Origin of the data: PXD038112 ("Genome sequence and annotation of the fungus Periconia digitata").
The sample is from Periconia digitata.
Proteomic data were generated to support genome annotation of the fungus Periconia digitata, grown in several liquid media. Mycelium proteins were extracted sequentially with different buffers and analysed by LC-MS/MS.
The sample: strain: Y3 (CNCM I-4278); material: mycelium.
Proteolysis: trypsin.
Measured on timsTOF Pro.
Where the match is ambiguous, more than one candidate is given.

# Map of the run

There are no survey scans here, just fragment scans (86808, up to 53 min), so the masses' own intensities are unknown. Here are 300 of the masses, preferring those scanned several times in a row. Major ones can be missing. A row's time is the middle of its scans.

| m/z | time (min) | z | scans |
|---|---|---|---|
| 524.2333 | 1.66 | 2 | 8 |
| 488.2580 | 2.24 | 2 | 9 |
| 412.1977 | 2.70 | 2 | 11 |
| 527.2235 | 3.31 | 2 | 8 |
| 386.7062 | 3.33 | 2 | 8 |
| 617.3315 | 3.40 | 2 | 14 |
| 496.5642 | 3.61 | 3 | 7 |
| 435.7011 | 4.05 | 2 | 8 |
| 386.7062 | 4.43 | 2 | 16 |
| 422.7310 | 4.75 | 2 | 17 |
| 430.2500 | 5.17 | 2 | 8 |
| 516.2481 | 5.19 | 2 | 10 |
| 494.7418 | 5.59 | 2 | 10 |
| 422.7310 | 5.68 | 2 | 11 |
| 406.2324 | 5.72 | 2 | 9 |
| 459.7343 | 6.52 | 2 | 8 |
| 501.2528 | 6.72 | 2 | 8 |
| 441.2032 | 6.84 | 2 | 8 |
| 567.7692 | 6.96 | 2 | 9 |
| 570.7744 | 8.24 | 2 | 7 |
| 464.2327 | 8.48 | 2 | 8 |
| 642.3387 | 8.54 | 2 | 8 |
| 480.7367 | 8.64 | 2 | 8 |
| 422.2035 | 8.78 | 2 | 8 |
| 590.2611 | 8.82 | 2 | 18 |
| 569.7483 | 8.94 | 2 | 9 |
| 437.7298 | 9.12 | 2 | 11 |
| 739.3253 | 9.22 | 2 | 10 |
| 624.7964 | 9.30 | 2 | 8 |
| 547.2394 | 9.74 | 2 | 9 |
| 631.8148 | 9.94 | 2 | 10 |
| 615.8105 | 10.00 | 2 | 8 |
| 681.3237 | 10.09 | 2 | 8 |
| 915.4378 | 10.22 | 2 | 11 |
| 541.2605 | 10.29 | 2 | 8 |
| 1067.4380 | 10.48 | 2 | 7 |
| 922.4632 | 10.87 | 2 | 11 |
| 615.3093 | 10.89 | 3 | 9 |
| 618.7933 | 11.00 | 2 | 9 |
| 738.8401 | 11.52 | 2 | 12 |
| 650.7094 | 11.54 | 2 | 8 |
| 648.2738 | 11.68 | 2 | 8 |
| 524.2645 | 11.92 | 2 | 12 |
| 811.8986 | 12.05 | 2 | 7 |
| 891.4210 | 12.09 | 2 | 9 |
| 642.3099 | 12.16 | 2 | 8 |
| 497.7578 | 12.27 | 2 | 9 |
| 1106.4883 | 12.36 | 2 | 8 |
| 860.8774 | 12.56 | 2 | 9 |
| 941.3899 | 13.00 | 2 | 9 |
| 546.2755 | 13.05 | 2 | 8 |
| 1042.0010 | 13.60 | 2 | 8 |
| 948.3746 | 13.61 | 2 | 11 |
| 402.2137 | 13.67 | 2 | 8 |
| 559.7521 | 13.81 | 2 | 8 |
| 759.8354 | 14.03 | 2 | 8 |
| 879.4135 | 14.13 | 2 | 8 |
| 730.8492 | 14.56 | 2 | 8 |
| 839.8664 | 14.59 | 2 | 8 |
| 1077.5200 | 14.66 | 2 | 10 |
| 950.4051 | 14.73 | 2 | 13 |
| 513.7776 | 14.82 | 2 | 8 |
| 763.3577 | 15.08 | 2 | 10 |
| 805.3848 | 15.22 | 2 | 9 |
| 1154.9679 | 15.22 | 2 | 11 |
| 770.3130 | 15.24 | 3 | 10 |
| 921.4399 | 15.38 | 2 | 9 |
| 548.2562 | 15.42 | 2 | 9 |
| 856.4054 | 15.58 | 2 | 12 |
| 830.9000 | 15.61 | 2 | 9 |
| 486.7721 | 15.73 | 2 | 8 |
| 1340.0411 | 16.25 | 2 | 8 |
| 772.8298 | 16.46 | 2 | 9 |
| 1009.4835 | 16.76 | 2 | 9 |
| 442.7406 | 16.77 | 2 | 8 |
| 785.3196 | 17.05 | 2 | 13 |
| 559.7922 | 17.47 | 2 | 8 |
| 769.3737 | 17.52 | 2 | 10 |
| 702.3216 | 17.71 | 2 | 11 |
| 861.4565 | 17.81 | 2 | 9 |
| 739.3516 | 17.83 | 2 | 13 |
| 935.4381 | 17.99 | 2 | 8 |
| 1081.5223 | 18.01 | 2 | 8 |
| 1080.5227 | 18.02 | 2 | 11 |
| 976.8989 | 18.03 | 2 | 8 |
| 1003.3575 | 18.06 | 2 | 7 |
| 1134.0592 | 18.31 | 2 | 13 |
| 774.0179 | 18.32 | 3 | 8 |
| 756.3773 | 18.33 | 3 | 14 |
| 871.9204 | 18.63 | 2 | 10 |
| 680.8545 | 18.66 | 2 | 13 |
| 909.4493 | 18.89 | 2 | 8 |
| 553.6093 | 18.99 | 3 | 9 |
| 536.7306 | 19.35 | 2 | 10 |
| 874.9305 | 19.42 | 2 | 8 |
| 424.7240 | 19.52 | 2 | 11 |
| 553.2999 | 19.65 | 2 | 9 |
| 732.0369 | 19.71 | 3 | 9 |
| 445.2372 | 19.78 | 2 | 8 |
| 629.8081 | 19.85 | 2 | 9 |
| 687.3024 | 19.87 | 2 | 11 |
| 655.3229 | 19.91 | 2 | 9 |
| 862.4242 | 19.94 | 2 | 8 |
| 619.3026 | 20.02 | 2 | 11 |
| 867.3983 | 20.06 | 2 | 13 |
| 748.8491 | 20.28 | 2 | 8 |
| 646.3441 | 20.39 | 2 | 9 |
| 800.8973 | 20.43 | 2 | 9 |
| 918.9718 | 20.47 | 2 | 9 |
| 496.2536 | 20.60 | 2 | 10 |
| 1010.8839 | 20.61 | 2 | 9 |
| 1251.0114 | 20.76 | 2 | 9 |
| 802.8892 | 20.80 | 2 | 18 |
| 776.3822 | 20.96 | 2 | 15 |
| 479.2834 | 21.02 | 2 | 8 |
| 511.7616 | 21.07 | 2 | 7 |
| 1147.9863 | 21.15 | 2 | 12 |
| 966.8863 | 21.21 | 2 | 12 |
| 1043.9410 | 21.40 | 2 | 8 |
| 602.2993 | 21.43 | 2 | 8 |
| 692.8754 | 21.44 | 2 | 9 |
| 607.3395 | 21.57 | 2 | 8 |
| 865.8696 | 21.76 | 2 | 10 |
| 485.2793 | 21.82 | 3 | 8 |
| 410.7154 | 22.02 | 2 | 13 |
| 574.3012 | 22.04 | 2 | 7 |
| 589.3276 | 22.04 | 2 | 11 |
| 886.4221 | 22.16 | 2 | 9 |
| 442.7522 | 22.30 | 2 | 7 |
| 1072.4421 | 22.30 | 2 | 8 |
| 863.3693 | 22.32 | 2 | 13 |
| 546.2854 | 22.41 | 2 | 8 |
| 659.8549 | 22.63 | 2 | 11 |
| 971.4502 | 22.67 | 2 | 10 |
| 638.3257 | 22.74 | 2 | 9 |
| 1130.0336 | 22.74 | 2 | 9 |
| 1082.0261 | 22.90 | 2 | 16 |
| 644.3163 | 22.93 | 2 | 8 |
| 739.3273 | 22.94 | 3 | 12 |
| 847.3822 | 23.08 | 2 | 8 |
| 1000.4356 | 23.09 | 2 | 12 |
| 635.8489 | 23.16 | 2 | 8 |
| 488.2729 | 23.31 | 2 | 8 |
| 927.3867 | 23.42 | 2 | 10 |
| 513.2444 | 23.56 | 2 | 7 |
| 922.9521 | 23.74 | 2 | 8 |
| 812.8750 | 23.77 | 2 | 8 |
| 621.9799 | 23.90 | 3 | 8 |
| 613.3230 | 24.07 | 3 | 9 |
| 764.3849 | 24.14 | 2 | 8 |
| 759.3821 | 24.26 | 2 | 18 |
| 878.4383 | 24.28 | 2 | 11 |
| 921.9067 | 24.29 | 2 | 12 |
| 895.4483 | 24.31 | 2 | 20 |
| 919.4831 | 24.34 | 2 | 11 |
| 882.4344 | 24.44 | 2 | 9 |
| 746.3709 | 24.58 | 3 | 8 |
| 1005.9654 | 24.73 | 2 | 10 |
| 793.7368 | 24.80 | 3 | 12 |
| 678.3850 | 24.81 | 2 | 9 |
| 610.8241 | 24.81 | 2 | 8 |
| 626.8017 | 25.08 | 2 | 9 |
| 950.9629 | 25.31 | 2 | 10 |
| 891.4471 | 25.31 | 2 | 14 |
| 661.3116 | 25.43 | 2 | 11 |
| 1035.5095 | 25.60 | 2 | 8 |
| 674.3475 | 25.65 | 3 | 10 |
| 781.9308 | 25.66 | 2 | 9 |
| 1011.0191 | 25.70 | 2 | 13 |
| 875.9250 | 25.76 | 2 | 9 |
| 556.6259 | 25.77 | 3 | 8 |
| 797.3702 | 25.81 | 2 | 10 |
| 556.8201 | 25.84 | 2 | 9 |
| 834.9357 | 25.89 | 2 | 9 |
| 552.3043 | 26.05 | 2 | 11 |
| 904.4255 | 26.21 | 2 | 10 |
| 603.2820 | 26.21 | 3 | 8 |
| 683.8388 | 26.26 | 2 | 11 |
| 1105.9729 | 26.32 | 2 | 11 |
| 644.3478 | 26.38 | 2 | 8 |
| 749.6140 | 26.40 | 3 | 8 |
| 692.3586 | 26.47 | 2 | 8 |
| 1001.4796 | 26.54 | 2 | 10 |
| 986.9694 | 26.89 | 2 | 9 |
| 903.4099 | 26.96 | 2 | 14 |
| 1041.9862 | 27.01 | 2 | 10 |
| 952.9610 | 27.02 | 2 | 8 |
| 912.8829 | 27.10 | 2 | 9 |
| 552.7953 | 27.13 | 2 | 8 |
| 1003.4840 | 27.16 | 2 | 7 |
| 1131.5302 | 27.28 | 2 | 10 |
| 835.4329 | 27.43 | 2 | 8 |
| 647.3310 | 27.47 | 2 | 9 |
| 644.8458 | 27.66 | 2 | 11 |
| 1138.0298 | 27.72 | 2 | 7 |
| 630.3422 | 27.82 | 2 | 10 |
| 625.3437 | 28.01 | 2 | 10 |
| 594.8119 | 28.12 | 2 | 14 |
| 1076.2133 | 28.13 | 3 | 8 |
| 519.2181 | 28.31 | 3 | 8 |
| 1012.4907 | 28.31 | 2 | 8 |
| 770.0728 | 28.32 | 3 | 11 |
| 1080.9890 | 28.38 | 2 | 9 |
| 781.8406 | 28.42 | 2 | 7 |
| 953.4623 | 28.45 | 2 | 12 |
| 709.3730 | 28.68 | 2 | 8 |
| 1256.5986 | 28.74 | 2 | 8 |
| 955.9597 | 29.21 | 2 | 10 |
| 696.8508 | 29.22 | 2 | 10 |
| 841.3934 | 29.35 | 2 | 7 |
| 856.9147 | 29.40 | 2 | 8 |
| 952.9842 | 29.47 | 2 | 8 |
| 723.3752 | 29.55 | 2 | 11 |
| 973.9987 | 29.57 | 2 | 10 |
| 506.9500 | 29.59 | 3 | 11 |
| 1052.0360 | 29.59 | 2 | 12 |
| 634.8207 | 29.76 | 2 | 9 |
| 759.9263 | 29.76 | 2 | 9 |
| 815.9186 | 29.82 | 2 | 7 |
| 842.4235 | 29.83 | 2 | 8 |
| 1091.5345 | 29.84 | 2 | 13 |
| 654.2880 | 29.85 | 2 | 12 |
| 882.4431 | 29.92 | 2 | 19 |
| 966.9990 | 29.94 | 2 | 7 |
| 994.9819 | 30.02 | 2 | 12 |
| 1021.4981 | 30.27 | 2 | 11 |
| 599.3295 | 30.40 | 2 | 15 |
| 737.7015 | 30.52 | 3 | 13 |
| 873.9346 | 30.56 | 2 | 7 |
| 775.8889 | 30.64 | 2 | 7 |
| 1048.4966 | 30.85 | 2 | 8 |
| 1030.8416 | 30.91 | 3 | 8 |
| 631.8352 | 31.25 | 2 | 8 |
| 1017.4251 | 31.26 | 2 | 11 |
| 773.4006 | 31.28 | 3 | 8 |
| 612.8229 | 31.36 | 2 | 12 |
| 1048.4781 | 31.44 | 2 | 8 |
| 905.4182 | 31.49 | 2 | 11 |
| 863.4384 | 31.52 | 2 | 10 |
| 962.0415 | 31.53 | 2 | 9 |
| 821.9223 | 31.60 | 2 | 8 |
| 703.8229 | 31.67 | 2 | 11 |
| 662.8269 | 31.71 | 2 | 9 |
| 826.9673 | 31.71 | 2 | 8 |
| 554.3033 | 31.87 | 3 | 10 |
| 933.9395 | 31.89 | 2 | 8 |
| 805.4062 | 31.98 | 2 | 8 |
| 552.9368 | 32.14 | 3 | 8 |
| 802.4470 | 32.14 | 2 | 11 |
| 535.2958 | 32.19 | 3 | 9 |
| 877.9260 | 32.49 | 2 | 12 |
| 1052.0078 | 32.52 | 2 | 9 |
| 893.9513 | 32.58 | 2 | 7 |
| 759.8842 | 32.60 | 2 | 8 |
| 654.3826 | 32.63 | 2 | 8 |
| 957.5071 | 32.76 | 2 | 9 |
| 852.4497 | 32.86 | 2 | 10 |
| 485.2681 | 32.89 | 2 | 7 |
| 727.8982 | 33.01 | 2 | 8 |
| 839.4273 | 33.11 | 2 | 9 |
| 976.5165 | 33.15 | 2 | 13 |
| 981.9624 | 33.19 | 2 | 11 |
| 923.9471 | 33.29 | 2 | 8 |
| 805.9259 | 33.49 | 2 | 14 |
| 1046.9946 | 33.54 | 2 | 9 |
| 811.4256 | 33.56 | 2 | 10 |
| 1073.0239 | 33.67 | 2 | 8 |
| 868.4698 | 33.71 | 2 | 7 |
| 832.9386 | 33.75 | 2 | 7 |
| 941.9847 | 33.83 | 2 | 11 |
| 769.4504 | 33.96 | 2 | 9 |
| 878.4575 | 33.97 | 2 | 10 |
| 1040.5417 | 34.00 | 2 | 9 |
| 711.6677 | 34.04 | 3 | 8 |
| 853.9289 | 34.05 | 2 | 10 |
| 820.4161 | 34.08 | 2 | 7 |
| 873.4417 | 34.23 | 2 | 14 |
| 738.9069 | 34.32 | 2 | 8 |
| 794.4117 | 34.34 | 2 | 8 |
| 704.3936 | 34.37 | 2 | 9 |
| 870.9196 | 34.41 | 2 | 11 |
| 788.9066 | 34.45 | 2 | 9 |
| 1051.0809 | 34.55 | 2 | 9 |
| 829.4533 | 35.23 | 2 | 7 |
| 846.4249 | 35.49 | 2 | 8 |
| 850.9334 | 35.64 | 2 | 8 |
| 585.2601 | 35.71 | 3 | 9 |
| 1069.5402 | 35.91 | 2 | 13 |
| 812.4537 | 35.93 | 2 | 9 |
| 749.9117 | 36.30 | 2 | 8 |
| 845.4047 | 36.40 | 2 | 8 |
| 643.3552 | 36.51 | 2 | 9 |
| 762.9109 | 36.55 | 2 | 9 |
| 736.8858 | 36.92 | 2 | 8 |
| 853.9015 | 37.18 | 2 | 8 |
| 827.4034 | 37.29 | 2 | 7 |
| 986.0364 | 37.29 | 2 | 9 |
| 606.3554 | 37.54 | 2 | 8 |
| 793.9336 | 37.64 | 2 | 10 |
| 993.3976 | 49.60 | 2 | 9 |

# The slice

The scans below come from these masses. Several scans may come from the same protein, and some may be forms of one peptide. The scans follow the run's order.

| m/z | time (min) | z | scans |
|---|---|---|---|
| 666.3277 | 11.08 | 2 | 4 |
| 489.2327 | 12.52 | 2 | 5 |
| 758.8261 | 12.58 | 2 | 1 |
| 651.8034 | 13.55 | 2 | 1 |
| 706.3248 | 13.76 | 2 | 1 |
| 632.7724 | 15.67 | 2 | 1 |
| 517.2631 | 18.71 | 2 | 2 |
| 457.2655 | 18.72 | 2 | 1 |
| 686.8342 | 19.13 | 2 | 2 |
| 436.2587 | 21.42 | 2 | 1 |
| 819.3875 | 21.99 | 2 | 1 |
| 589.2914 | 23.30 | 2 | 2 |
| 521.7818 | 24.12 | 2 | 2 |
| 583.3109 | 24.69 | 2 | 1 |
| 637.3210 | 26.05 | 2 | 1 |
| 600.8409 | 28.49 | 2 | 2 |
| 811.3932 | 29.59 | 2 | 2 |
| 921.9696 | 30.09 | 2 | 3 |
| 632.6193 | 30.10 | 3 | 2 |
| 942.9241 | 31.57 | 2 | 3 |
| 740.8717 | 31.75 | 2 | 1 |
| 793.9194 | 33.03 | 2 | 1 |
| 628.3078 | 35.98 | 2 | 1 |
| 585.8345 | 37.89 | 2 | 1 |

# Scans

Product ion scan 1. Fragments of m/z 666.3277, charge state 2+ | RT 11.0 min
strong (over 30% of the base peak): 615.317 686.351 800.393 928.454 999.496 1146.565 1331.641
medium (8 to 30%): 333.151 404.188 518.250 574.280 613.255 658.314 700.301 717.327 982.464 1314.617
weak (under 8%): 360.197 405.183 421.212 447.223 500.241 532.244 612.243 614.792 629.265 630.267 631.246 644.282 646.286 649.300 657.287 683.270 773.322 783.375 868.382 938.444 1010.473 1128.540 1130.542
Explained peaks: y3 +ANR (360.20), y4 +S (447.22), y6 +PA (615.32), y7 +A (686.35), y8 +N (800.39), y9 +Q (928.45), y10 +A (999.50), y10++ (500.24), y11 +F (1146.57), b3 +NAF (333.15), b4 +A (404.19), b5 +Q (532.24), b6 +N (646.29), b7 +A (717.33), y8-NH3 (783.38), y10-NH3 (982.46), y11-H2O (1128.54), b6-NH3 (629.27), b7-NH3 (700.30), b9-NH3 (868.38)
Putative peptide: NAFAQNAPASANR (confidence 99%)
Protein: RNA binding protein Jsn1 (PDIGIT_LOCUS7553, A0A9W4XVG3)

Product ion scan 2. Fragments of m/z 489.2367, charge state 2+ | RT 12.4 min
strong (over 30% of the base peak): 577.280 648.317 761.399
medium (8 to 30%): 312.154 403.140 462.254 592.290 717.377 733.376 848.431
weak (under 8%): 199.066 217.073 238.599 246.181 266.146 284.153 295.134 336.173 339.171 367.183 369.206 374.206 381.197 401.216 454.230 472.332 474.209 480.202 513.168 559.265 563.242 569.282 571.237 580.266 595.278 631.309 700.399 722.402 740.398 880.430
Explained peaks: y2 +VK (246.18), y4 +TD (462.25), y5 +D (577.28), y6 +A (648.32), y7 +L (761.40), y8 +S (848.43), y5-H2O (559.27), b3-H2O (312.15)
Putative peptide: ESLADTDVK (confidence 98%)
Protein: RNA binding protein Jsn1 (PDIGIT_LOCUS7553, A0A9W4XVG3)

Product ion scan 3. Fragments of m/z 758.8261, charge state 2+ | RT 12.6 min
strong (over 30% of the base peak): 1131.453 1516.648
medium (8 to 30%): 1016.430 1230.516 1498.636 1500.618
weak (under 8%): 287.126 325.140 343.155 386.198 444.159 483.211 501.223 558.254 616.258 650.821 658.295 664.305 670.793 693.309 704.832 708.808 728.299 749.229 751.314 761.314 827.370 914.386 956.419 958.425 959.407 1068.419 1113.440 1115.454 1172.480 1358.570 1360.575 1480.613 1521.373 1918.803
Explained peaks: y6 (664.31), y7 +Y (827.37), y8 +E (956.42), y12 (1358.57), y12-H2O++ (670.79)
Putative peptide: SASTDVEYSAETEK (confidence 70%) or something unlisted (confidence 30%)
Protein: histidine kinase (PDIGIT_LOCUS8147, A0A9W4UFM6), if the peptide is right

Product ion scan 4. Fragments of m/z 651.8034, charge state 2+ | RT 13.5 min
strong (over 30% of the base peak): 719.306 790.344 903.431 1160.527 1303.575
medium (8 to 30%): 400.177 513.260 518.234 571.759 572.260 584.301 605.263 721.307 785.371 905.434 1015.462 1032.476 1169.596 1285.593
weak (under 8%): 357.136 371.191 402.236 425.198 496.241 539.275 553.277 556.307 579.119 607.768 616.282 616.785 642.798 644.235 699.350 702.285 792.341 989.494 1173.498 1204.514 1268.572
Explained peaks: y4 (518.23), y5 +S (605.26), y6 +N (719.31), y7 +A (790.34), y8 +I (903.43), y9 +E (1032.48), y10 +Q (1160.53), y11++ +A (616.28), b4 (400.18), b5 +I (513.26), b6 +A (584.30), b8 +NS (785.37), y6-NH3 (702.29), y9-NH3 (1015.46), y10-H2O++ (571.76), y10-NH3++ (572.26), y11-NH3++ (607.77), b5-NH3 (496.24), a6 (556.31), prec-H2O++ (642.80), QEI internal (371.19)
Putative peptide: AAQEIANSPMDR (confidence 99%)
Protein: Aconitate hydratase, mitochondrial (PDIGIT_LOCUS11802, A0A9W4UMG1)

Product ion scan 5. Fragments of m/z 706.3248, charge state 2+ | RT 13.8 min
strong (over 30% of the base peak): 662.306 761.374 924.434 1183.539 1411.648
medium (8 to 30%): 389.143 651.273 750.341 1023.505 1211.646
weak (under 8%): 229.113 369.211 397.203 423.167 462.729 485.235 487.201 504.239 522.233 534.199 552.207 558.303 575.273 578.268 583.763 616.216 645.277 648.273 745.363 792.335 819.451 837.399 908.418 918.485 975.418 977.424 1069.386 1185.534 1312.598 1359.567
Explained peaks: y4 (504.24), y5 +A (575.27), y6 +S (662.31), y7 +V (761.37), y8 +Y (924.43), y8++ (462.73), y9 +V (1023.51), y10 +C(cam) (1183.54), y11 +E (1312.60), b2 +VE (229.11), b3 +C(cam) (389.14), b5 +VY (651.27), b6 +V (750.34), b8 +SA (908.42), y6-NH3 (645.28), y10-NH3++ (583.76), y11-NH3++ (648.27), prec (1411.65), C(cam)VY internal (423.17), C(cam)VYV internal (522.23), EC(cam)VY internal (552.21)
Putative peptide: VEC(cam)VYVSANENK (confidence 99%)
Protein: Zn(2)-C6 fungal-type domain-containing protein (PDIGIT_LOCUS13155, A0A9W4UR99)

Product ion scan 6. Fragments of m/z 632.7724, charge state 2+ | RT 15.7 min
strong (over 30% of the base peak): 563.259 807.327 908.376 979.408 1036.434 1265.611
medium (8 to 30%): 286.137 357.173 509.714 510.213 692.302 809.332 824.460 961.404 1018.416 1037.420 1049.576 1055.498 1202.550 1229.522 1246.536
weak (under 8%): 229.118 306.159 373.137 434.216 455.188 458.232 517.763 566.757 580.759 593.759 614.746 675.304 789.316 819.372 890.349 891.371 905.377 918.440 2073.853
Explained peaks: y2 +MR (306.16), y3 +Q (434.22), y4 +E (563.26), y5 +E (692.30), y6 +D (807.33), y7 +T (908.38), y8 +A (979.41), y9 +G (1036.43), b2 +DL (229.12), b3 +G (286.14), b4 +A (357.17), y6-H2O (789.32), y8-H2O (961.40), y9-H2O (1018.42), y9-H2O++ (509.71)
Putative peptide: DLGATDEEQMR (confidence 99%)
Protein: RNA binding protein Jsn1 (PDIGIT_LOCUS7553, A0A9W4XVG3)

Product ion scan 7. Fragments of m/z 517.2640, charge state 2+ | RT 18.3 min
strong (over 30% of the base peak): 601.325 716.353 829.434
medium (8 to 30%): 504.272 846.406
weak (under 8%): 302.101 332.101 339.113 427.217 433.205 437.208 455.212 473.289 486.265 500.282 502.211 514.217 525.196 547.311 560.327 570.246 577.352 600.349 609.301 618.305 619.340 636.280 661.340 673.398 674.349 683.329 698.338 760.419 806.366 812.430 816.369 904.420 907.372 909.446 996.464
Explained peaks: y6 (504.27), y7 +P (601.33), y8 +D (716.35), y9 +I (829.43), b4 (433.21), y6-H2O (486.27), y8-H2O (698.34)
Putative peptide: GFIDPGSAAAK (confidence 90%)
Protein: RNA binding protein Jsn1 (PDIGIT_LOCUS7553, A0A9W4XVG3)

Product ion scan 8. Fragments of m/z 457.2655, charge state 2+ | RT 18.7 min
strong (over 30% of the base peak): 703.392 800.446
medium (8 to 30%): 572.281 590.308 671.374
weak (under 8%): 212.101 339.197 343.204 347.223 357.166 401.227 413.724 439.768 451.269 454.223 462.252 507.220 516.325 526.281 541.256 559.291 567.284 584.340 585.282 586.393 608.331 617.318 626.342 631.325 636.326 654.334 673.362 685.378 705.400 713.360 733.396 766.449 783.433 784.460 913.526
Explained peaks: y3 +SLK (347.22), y4 +D (462.25), y5 +Q (590.31), y6 +I (703.39), y7 +P (800.45), b6 (654.33), y6-H2O (685.38), b6-H2O (636.33), a6 (626.34), prec (913.53), PIQ internal (339.20), PIQD internal (454.22), PIQDS internal (541.26)
Putative peptide: IPIQDSLK (confidence 99%)
Protein: Protein farnesyltransferase subunit beta (PDIGIT_LOCUS3708, A0A9W4XJD7)

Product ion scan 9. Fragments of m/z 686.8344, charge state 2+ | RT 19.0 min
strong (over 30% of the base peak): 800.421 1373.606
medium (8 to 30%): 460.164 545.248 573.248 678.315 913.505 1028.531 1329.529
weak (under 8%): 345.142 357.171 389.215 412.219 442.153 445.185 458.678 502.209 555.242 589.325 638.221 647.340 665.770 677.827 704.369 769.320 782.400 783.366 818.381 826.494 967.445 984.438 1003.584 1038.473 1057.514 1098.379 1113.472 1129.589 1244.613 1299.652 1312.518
Explained peaks: y4 (389.22), y6 +SI (589.33), y8 +PN (800.42), y9 +L (913.51), y10 +D (1028.53), y11 +T (1129.59), y12 +D (1244.61), b4 (345.14), b5 +D (460.16), b6 +L (573.25), y8-H2O (782.40), b5-H2O (442.15), b6-H2O (555.24), b10-NH3 (967.45), b11-NH3 (1038.47), prec-H2O++ (677.83), prec-NH3++ (678.32), LPNS internal (412.22)
Putative peptide: GADTDLPNSIAGNK (confidence 99%)
Protein: Aconitate hydratase, mitochondrial (PDIGIT_LOCUS11802, A0A9W4UMG1)

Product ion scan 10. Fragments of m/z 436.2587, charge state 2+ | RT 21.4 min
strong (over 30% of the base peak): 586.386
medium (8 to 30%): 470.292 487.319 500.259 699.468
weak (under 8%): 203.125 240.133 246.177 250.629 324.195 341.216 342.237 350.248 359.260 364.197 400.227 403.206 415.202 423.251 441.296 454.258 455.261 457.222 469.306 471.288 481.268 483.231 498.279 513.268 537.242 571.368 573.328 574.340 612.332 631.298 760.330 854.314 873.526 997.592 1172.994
Explained peaks: y2 +VK (246.18), y3 +I (359.26), y4 +Q (487.32), y5 +V (586.39), y6 +I (699.47), b5 (513.27), y3-NH3 (342.24), y4-H2O (469.31), y4-NH3 (470.29), IVQ internal (341.22)
Putative peptide: GDIVQIVK (confidence 99%)
Protein: RNA binding protein Jsn1 (PDIGIT_LOCUS7553, A0A9W4XVG3)

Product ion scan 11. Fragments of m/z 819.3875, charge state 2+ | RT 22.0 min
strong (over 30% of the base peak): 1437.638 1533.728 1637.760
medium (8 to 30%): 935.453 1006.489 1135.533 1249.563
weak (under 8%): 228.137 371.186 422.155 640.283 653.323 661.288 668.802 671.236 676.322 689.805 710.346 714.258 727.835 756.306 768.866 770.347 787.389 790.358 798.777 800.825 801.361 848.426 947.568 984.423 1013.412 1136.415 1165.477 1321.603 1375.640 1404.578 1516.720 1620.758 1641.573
Explained peaks: y7 (848.43), y8 +S (935.45), y9 +A (1006.49), y10 +E (1135.53), y11 +N (1249.56), y12++ +S (668.80), y13 +T (1437.64), b8 (790.36), b11 +DLM(ox) (1165.48), y14-NH3 (1533.73), b4-H2O (371.19), prec-CH4SO++ (787.39), prec (1637.76)
Putative peptide: SITSNEASDLM(ox)GQIR (confidence 99%)
Protein: H/ACA ribonucleoprotein complex subunit 2 (PDIGIT_LOCUS5732, A0A9W4UDF6)

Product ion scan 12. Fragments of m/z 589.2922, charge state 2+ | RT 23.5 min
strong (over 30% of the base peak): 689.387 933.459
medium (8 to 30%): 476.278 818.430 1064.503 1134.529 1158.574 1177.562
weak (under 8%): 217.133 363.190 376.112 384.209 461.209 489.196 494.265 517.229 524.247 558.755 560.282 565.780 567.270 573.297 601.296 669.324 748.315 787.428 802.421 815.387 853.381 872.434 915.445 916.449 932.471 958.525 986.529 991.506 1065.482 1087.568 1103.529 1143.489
Explained peaks: y3 +STR (363.19), y4 +L (476.28), y6 +VN (689.39), y7 +E (818.43), y8 +D (933.46), y9 +M (1064.50), b4 (489.20), b7 +VNL (815.39), y5-NH3 (573.30), y8-H2O (915.45), a2 (217.13), MDE internal (376.11)
Putative peptide: LMDEVNLSTR (confidence 99%)
Protein: RNA binding protein Jsn1 (PDIGIT_LOCUS7553, A0A9W4XVG3)

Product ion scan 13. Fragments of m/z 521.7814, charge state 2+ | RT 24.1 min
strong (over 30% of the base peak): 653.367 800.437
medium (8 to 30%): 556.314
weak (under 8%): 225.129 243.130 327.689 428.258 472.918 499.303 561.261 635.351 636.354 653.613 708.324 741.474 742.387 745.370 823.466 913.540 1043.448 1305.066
Explained peaks: y4 (428.26), y5 +A (499.30), y6 +G (556.31), y7 +P (653.37), y8 +F (800.44), b2 +EI (243.13)
Putative peptide: EIFPGAGPVR (confidence 99%)
Protein: RNA binding protein Jsn1 (PDIGIT_LOCUS7553, A0A9W4XVG3)

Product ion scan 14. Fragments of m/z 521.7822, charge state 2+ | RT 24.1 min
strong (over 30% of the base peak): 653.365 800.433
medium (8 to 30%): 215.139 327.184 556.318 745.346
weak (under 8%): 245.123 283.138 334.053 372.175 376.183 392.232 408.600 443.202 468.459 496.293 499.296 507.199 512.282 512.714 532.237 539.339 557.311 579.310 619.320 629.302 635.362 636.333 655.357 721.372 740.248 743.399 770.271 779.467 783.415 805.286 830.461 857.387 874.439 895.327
Same precursor as scan 13 and at about the same time. The peaks in common include scan 13's y5, y6, y7 and y8.
Explained peaks: y5 (499.30), y6 +G (556.32), y7 +P (653.37), y7++ (327.18), y8 +F (800.43), y7-NH3 (636.33), y8-NH3 (783.42), a2 (215.14), PGAG internal (283.14)
Putative peptide: EIFPGAGPVR (confidence 90%)
Protein: RNA binding protein Jsn1 (PDIGIT_LOCUS7553, A0A9W4XVG3)

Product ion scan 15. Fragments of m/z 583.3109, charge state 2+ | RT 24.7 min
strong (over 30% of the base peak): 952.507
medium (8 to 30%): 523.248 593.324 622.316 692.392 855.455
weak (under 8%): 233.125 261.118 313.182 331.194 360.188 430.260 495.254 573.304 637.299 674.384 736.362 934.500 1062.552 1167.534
Explained peaks: y3 +PSK (331.19), y4 +V (430.26), y5 +Y (593.32), y6 +V (692.39), y7 +Y (855.46), y8 +P (952.51), b5 (573.30), b6 +Y (736.36), y3-H2O (313.18), y6-H2O (674.38), y8-H2O (934.50), VPY internal (360.19), PYVY internal (523.25), PYVYV internal (622.32)
Putative peptide: NVPYVYVPSK (confidence 99%)
Protein: H/ACA ribonucleoprotein complex subunit 2 (PDIGIT_LOCUS5732, A0A9W4UDF6)

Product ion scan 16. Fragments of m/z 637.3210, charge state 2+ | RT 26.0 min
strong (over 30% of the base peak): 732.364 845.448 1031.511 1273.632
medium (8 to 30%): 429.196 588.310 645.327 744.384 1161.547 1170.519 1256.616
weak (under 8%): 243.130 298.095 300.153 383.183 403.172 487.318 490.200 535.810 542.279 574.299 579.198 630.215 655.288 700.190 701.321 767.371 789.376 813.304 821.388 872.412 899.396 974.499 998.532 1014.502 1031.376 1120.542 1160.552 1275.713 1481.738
Explained peaks: y5 (588.31), y6 +G (645.33), y7 +S (732.36), y8 +L (845.45), y10 +GE (1031.51), y11 +E (1160.55), b2 +LE (243.13), b3 +G (300.15), b4 +E (429.20), b5 +L (542.28), b8 +SGW (872.41), prec (1273.63)
Putative peptide: LEGELSGWASPK (confidence 99%)
Protein: Aconitate hydratase, mitochondrial (PDIGIT_LOCUS11802, A0A9W4UMG1)

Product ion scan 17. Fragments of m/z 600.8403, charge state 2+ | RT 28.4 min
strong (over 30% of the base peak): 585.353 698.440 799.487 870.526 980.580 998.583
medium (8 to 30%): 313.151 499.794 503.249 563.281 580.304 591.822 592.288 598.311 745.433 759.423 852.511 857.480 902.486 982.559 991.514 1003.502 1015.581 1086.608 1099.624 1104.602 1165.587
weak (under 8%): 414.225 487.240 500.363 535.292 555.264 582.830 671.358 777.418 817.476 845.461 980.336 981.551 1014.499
Explained peaks: y5 (585.35), y6 +L (698.44), y7 +T (799.49), y8 +A (870.53), y9 +Q (998.58), y9++ (499.79), y10 +T (1099.62), b5 (503.25), y8-H2O (852.51), y9-H2O (980.58), y9-NH3 (981.55), b3-H2O (313.15), b6-H2O (598.31)
Putative peptide: TTQATLPLLDK (confidence 99%)
Protein: Exosome complex protein (PDIGIT_LOCUS8865, A0A9W4XPA1)

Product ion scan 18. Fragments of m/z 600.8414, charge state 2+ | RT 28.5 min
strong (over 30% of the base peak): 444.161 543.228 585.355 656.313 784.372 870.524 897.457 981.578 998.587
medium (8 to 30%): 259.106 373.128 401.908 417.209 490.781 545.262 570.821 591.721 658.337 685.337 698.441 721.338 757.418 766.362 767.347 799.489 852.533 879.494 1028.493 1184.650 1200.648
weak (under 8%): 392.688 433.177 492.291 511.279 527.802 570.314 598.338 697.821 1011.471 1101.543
Same precursor as scan 17 and at about the same time. The peaks in common include scan 17's y5, y6, y7, y8 and y9.
Explained peaks: y5 (585.36), y6 +L (698.44), y7 +T (799.49), y8 +A (870.52), y9 +Q (998.59)
Putative peptide: TTQATLPLLDK (confidence 99%)
Protein: Exosome complex protein (PDIGIT_LOCUS8865, A0A9W4XPA1)

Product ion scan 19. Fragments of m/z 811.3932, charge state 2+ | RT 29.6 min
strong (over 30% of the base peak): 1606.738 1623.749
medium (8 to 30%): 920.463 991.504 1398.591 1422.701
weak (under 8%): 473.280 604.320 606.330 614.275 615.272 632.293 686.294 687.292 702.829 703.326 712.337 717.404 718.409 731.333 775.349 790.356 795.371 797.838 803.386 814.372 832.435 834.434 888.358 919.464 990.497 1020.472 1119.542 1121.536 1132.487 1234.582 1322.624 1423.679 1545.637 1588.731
Relative to scan 11, this peptide measures about 15.99 Da lighter. Shared peaks include scan 11's b8. Shifted by that mass: that scan's y7 to 832.44, y8 to 919.46, y9 to 990.50, y10 to 1119.54.
Explained peaks: y4 (473.28), y5 +M (604.32), y6 +L (717.40), y7 +D (832.44), y8 +S (919.46), y9 +A (990.50), y10 +E (1119.54), b6 (632.29), b7 +A (703.33), b8 +S (790.36), y13-NH3++ (702.83), b6-H2O (614.28), b7-NH3 (686.29), b9-NH3 (888.36), b11-NH3 (1132.49)
Putative peptide: SITSNEASDLMGQIR (confidence 99%)
Protein: H/ACA ribonucleoprotein complex subunit 2 (PDIGIT_LOCUS5732, A0A9W4UDF6)

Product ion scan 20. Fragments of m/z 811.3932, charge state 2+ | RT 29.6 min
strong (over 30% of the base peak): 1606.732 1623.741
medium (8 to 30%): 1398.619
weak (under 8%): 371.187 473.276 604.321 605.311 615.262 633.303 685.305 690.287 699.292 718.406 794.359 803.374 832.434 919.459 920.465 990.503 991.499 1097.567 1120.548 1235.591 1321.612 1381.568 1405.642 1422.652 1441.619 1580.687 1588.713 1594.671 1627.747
The same precursor as scan 19 and at about the same time. Shared peaks include that scan's y4, y5, y7, y8 and y9.
Explained peaks: y4 (473.28), y5 +M (604.32), y7 +DL (832.43), y8 +S (919.46), y9 +A (990.50), b4-H2O (371.19), b6-NH3 (615.26), b7-H2O (685.31)
Putative peptide: SITSNEASDLMGQIR (confidence 90%)
Protein: H/ACA ribonucleoprotein complex subunit 2 (PDIGIT_LOCUS5732, A0A9W4UDF6)

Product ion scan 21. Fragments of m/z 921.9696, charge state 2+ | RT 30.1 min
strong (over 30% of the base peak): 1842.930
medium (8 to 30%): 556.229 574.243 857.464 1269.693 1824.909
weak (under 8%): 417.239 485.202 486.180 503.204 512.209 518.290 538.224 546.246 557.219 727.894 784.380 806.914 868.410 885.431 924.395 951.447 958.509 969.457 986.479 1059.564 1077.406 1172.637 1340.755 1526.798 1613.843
Explained peaks: y3 +EIR (417.24), y4 +T (518.29), y7 +PEL (857.46), y8 +T (958.51), y9 +T (1059.56), y10 +L (1172.64), y11 +P (1269.69), y12 +A (1340.76), y13++ +N (727.89), y15++ +SA (806.91), b5 (503.20), b6 +A (574.24), b8 +PL (784.38), b9 +T (885.43), b10 +T (986.48), b5-H2O (485.20), b5-NH3 (486.18), b6-H2O (556.23), b6-NH3 (557.22), b9-NH3 (868.41), b10-NH3 (969.46), a6 (546.25), prec (1842.93)
Putative peptide: TESANAPLTTPELTEIR (confidence 99%)
Protein: RNA binding protein Jsn1 (PDIGIT_LOCUS7553, A0A9W4XVG3)

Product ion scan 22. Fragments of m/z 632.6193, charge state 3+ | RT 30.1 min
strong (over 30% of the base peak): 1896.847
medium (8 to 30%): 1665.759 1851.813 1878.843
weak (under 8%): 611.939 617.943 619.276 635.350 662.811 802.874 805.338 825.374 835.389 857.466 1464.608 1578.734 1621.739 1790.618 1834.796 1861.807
Explained peaks: -
Putative peptide: unidentified

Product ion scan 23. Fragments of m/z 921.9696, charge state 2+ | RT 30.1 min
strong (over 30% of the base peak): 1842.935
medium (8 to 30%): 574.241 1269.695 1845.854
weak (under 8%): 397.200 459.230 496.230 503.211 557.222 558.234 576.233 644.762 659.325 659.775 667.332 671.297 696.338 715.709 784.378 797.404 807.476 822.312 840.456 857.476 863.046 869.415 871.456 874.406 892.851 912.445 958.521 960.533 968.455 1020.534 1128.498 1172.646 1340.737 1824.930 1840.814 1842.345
Same precursor as scan 21 and at about the same time. Recurring here: scan 21's b5, b6, b8, y7, y8, y10, y11 and y12.
Explained peaks: y7 (857.48), y8 +T (958.52), y10 +LT (1172.65), y11 +P (1269.70), y12 +A (1340.74), y16++ (871.46), b5 (503.21), b6 +A (574.24), b7 +P (671.30), b8 +L (784.38), y7-NH3 (840.46), b6-NH3 (557.22), b10-H2O (968.46), prec (1842.94)
Putative peptide: TESANAPLTTPELTEIR (confidence 90%)
Protein: RNA binding protein Jsn1 (PDIGIT_LOCUS7553, A0A9W4XVG3)

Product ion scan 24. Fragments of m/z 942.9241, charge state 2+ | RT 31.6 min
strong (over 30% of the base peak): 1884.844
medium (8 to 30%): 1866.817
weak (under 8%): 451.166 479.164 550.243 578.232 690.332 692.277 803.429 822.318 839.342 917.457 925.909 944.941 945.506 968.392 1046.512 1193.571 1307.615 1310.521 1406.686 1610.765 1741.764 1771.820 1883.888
Explained peaks: y7 (690.33), y8 +L (803.43), y9 +N (917.46), y10 +E (1046.51), y11 +F (1193.57), y12 +N (1307.62), y13 +V (1406.69), y15 +GF (1610.77), b4 (479.16), b5 +V (578.23), b6 +N (692.28), b7 +F (839.34), b8 +E (968.39), b11 +NLD (1310.52), b7-NH3 (822.32), a5 (550.24), prec (1884.84)
Putative peptide: NC(cam)GFVNFENLDSAAQAK (confidence 99%)
Protein: RNA binding protein Jsn1 (PDIGIT_LOCUS7553, A0A9W4XVG3)

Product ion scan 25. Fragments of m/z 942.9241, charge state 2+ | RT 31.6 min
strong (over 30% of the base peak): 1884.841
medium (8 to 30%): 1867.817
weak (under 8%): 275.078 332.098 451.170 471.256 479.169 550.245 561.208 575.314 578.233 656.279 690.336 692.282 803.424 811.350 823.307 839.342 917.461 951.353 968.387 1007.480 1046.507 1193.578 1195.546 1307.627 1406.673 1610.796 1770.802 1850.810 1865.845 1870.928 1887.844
The same precursor as scan 24 and at about the same time. Recurring here: scan 24's y7, y8, y9, y10, y11, y12, y13 and y15.
Explained peaks: y6 (575.31), y7 +D (690.34), y8 +L (803.42), y9 +N (917.46), y10 +E (1046.51), y11 +F (1193.58), y12 +N (1307.63), y13 +V (1406.67), y15 +GF (1610.80), y16 +C(cam) (1770.80), b2 +NC(cam) (275.08), b3 +G (332.10), b4 +F (479.17), b5 +V (578.23), b6 +N (692.28), b7 +F (839.34), b8 +E (968.39), y5-NH3 (471.26), b5-NH3 (561.21), b8-NH3 (951.35), a4 (451.17), a5 (550.25), a7 (811.35), prec (1884.84)
Putative peptide: NC(cam)GFVNFENLDSAAQAK (confidence 99%)
Protein: RNA binding protein Jsn1 (PDIGIT_LOCUS7553, A0A9W4XVG3)

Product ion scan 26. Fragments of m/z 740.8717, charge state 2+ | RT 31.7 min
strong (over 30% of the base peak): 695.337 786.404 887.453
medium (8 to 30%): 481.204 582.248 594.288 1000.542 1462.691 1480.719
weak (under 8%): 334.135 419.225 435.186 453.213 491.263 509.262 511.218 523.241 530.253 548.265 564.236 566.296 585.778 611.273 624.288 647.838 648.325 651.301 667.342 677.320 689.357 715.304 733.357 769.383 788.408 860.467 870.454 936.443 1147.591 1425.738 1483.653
Explained peaks: y6 (689.36), y7 +P (786.40), y8 +T (887.45), y9 +I (1000.54), y10 +F (1147.59), y11++ +F (647.84), b3 +ADF (334.14), b4 +F (481.20), b5 +I (594.29), b6 +T (695.34), b9 +PGS (936.44), y7-NH3 (769.38), b6-H2O (677.32), a4 (453.21), a5 (566.30), a6 (667.34)
Putative peptide: ADFFITPGSEQIR (confidence 99%)
Protein: Aconitate hydratase, mitochondrial (PDIGIT_LOCUS11802, A0A9W4UMG1)

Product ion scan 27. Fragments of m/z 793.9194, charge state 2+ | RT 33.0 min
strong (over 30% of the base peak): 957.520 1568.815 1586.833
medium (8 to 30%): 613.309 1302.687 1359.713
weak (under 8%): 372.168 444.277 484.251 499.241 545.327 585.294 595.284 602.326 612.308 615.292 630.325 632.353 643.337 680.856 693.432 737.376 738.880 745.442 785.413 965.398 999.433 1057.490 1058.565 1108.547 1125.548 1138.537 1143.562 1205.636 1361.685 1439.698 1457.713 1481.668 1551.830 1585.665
Explained peaks: y4 (444.28), y5 +T (545.33), y6 +S (632.35), y7 +L (745.44), y9 +PD (957.52), y10 +T (1058.57), y11 +F (1205.64), y12 +P (1302.69), y13 +G (1359.71), y14++ +N (737.38), b6 (630.33), b11 (1143.56), y12-NH3++ (643.34), b6-H2O (612.31), b11-H2O (1125.55), a6 (602.33), prec-NH3++ (785.41), prec (1586.83)
Putative peptide: INGPFTPDLSTPLSK (confidence 99%)
Protein: Aconitate hydratase, mitochondrial (PDIGIT_LOCUS11802, A0A9W4UMG1)

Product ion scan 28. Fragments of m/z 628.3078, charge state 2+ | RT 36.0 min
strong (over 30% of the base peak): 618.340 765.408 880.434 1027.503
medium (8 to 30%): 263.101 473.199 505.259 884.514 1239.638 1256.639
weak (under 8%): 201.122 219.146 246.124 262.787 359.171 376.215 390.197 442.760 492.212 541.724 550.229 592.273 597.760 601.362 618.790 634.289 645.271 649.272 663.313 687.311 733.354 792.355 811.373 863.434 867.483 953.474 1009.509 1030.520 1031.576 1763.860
Explained peaks: y4 (376.22), y5 +E (505.26), y6 +L (618.34), y7 +F (765.41), y8 +D (880.43), y9 +F (1027.50), b4-H2O (473.20), b6-H2O (733.35), a2 (201.12), FD internal (263.10), FLE internal (390.20)
Putative peptide: EVFDFLESAAK (confidence 99%)
Protein: Aconitate hydratase, mitochondrial (PDIGIT_LOCUS11802, A0A9W4UMG1)

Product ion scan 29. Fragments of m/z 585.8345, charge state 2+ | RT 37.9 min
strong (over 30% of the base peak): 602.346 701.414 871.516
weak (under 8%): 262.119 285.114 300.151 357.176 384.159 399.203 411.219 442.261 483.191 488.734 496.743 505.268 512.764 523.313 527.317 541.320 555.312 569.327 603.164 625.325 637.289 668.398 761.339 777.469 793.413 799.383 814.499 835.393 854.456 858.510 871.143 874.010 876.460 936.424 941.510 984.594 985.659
Explained peaks: y6 (602.35), y7 +V (701.41), y8 +I (814.50), y9 +G (871.52), y10 +I (984.59), b3 +DAI (300.15), b4 +G (357.18), b6 +IV (569.33), b9 +GEV (854.46), y5-H2O (527.32)
Putative peptide: DAIGIVGEVLGK (confidence 99%)
Protein: NmrA-like domain-containing protein (PDIGIT_LOCUS9215, A0A9W4XL94)

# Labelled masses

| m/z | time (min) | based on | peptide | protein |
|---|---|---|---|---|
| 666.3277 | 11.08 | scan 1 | NAFAQNAPASANR | RNA binding protein Jsn1 (A0A9W4XVG3) |
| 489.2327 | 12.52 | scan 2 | ESLADTDVK | RNA binding protein Jsn1 (A0A9W4XVG3) |
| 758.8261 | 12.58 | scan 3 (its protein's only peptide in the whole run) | SASTDVEYSAETEK (uncertain) | histidine kinase (A0A9W4UFM6), if the peptide is right (rests on one peptide) |
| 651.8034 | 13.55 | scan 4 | AAQEIANSPMDR | Aconitate hydratase, mitochondrial (A0A9W4UMG1) |
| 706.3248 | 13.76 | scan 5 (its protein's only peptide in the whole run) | VEC(cam)VYVSANENK | Zn(2)-C6 fungal-type domain-containing protein (A0A9W4UR99) (rests on one peptide) |
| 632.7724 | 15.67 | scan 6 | DLGATDEEQMR | RNA binding protein Jsn1 (A0A9W4XVG3) |
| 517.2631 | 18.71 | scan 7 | GFIDPGSAAAK | RNA binding protein Jsn1 (A0A9W4XVG3) |
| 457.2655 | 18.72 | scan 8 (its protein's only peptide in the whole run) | IPIQDSLK | Protein farnesyltransferase subunit beta (A0A9W4XJD7) (rests on one peptide) |
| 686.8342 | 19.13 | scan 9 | GADTDLPNSIAGNK | Aconitate hydratase, mitochondrial (A0A9W4UMG1) |
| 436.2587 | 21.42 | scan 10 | GDIVQIVK | RNA binding protein Jsn1 (A0A9W4XVG3) |
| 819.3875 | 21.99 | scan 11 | SITSNEASDLM(ox)GQIR | H/ACA ribonucleoprotein complex subunit 2 (A0A9W4UDF6) |
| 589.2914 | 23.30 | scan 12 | LMDEVNLSTR | RNA binding protein Jsn1 (A0A9W4XVG3) |
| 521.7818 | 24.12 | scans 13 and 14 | EIFPGAGPVR | RNA binding protein Jsn1 (A0A9W4XVG3) |
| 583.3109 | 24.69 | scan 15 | NVPYVYVPSK | H/ACA ribonucleoprotein complex subunit 2 (A0A9W4UDF6) |
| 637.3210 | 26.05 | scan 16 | LEGELSGWASPK | Aconitate hydratase, mitochondrial (A0A9W4UMG1) |
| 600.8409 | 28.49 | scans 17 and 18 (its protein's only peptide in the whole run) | TTQATLPLLDK | Exosome complex protein (A0A9W4XPA1) (rests on one peptide) |
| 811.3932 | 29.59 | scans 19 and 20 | SITSNEASDLMGQIR | H/ACA ribonucleoprotein complex subunit 2 (A0A9W4UDF6) |
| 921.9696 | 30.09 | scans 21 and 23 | TESANAPLTTPELTEIR | RNA binding protein Jsn1 (A0A9W4XVG3) |
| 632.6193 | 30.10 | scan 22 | unknown | - |
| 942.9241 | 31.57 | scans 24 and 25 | NC(cam)GFVNFENLDSAAQAK | RNA binding protein Jsn1 (A0A9W4XVG3) |
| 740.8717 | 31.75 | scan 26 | ADFFITPGSEQIR | Aconitate hydratase, mitochondrial (A0A9W4UMG1) |
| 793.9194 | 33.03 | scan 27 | INGPFTPDLSTPLSK | Aconitate hydratase, mitochondrial (A0A9W4UMG1) |
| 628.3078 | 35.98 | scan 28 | EVFDFLESAAK | Aconitate hydratase, mitochondrial (A0A9W4UMG1) |
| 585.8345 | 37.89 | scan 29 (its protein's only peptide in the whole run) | DAIGIVGEVLGK | NmrA-like domain-containing protein (A0A9W4XL94) (rests on one peptide) |

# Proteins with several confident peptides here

- Scans 1, 2, 6, 7, 10, 12, 13, 14, 21, 23, 24 and 25: 9 peptides of RNA binding protein Jsn1 (PDIGIT_LOCUS7553, A0A9W4XVG3). These scans cover residues 194-204, 270-278, 310-322, 492-508, 515-524, 573-608 and 949-958 of its 1120 residues.
- Scans 4, 9, 16, 26, 27 and 28: 6 peptides of Aconitate hydratase, mitochondrial (PDIGIT_LOCUS11802, A0A9W4UMG1). These scans cover residues 151-175, 250-261, 334-345, 371-385 and 434-446 of its 819 residues.
- Scans 11, 15, 19 and 20: 2 peptides of H/ACA ribonucleoprotein complex subunit 2 (PDIGIT_LOCUS5732, A0A9W4UDF6). These scans cover residues 74-83 and 100-114 of its 125 residues.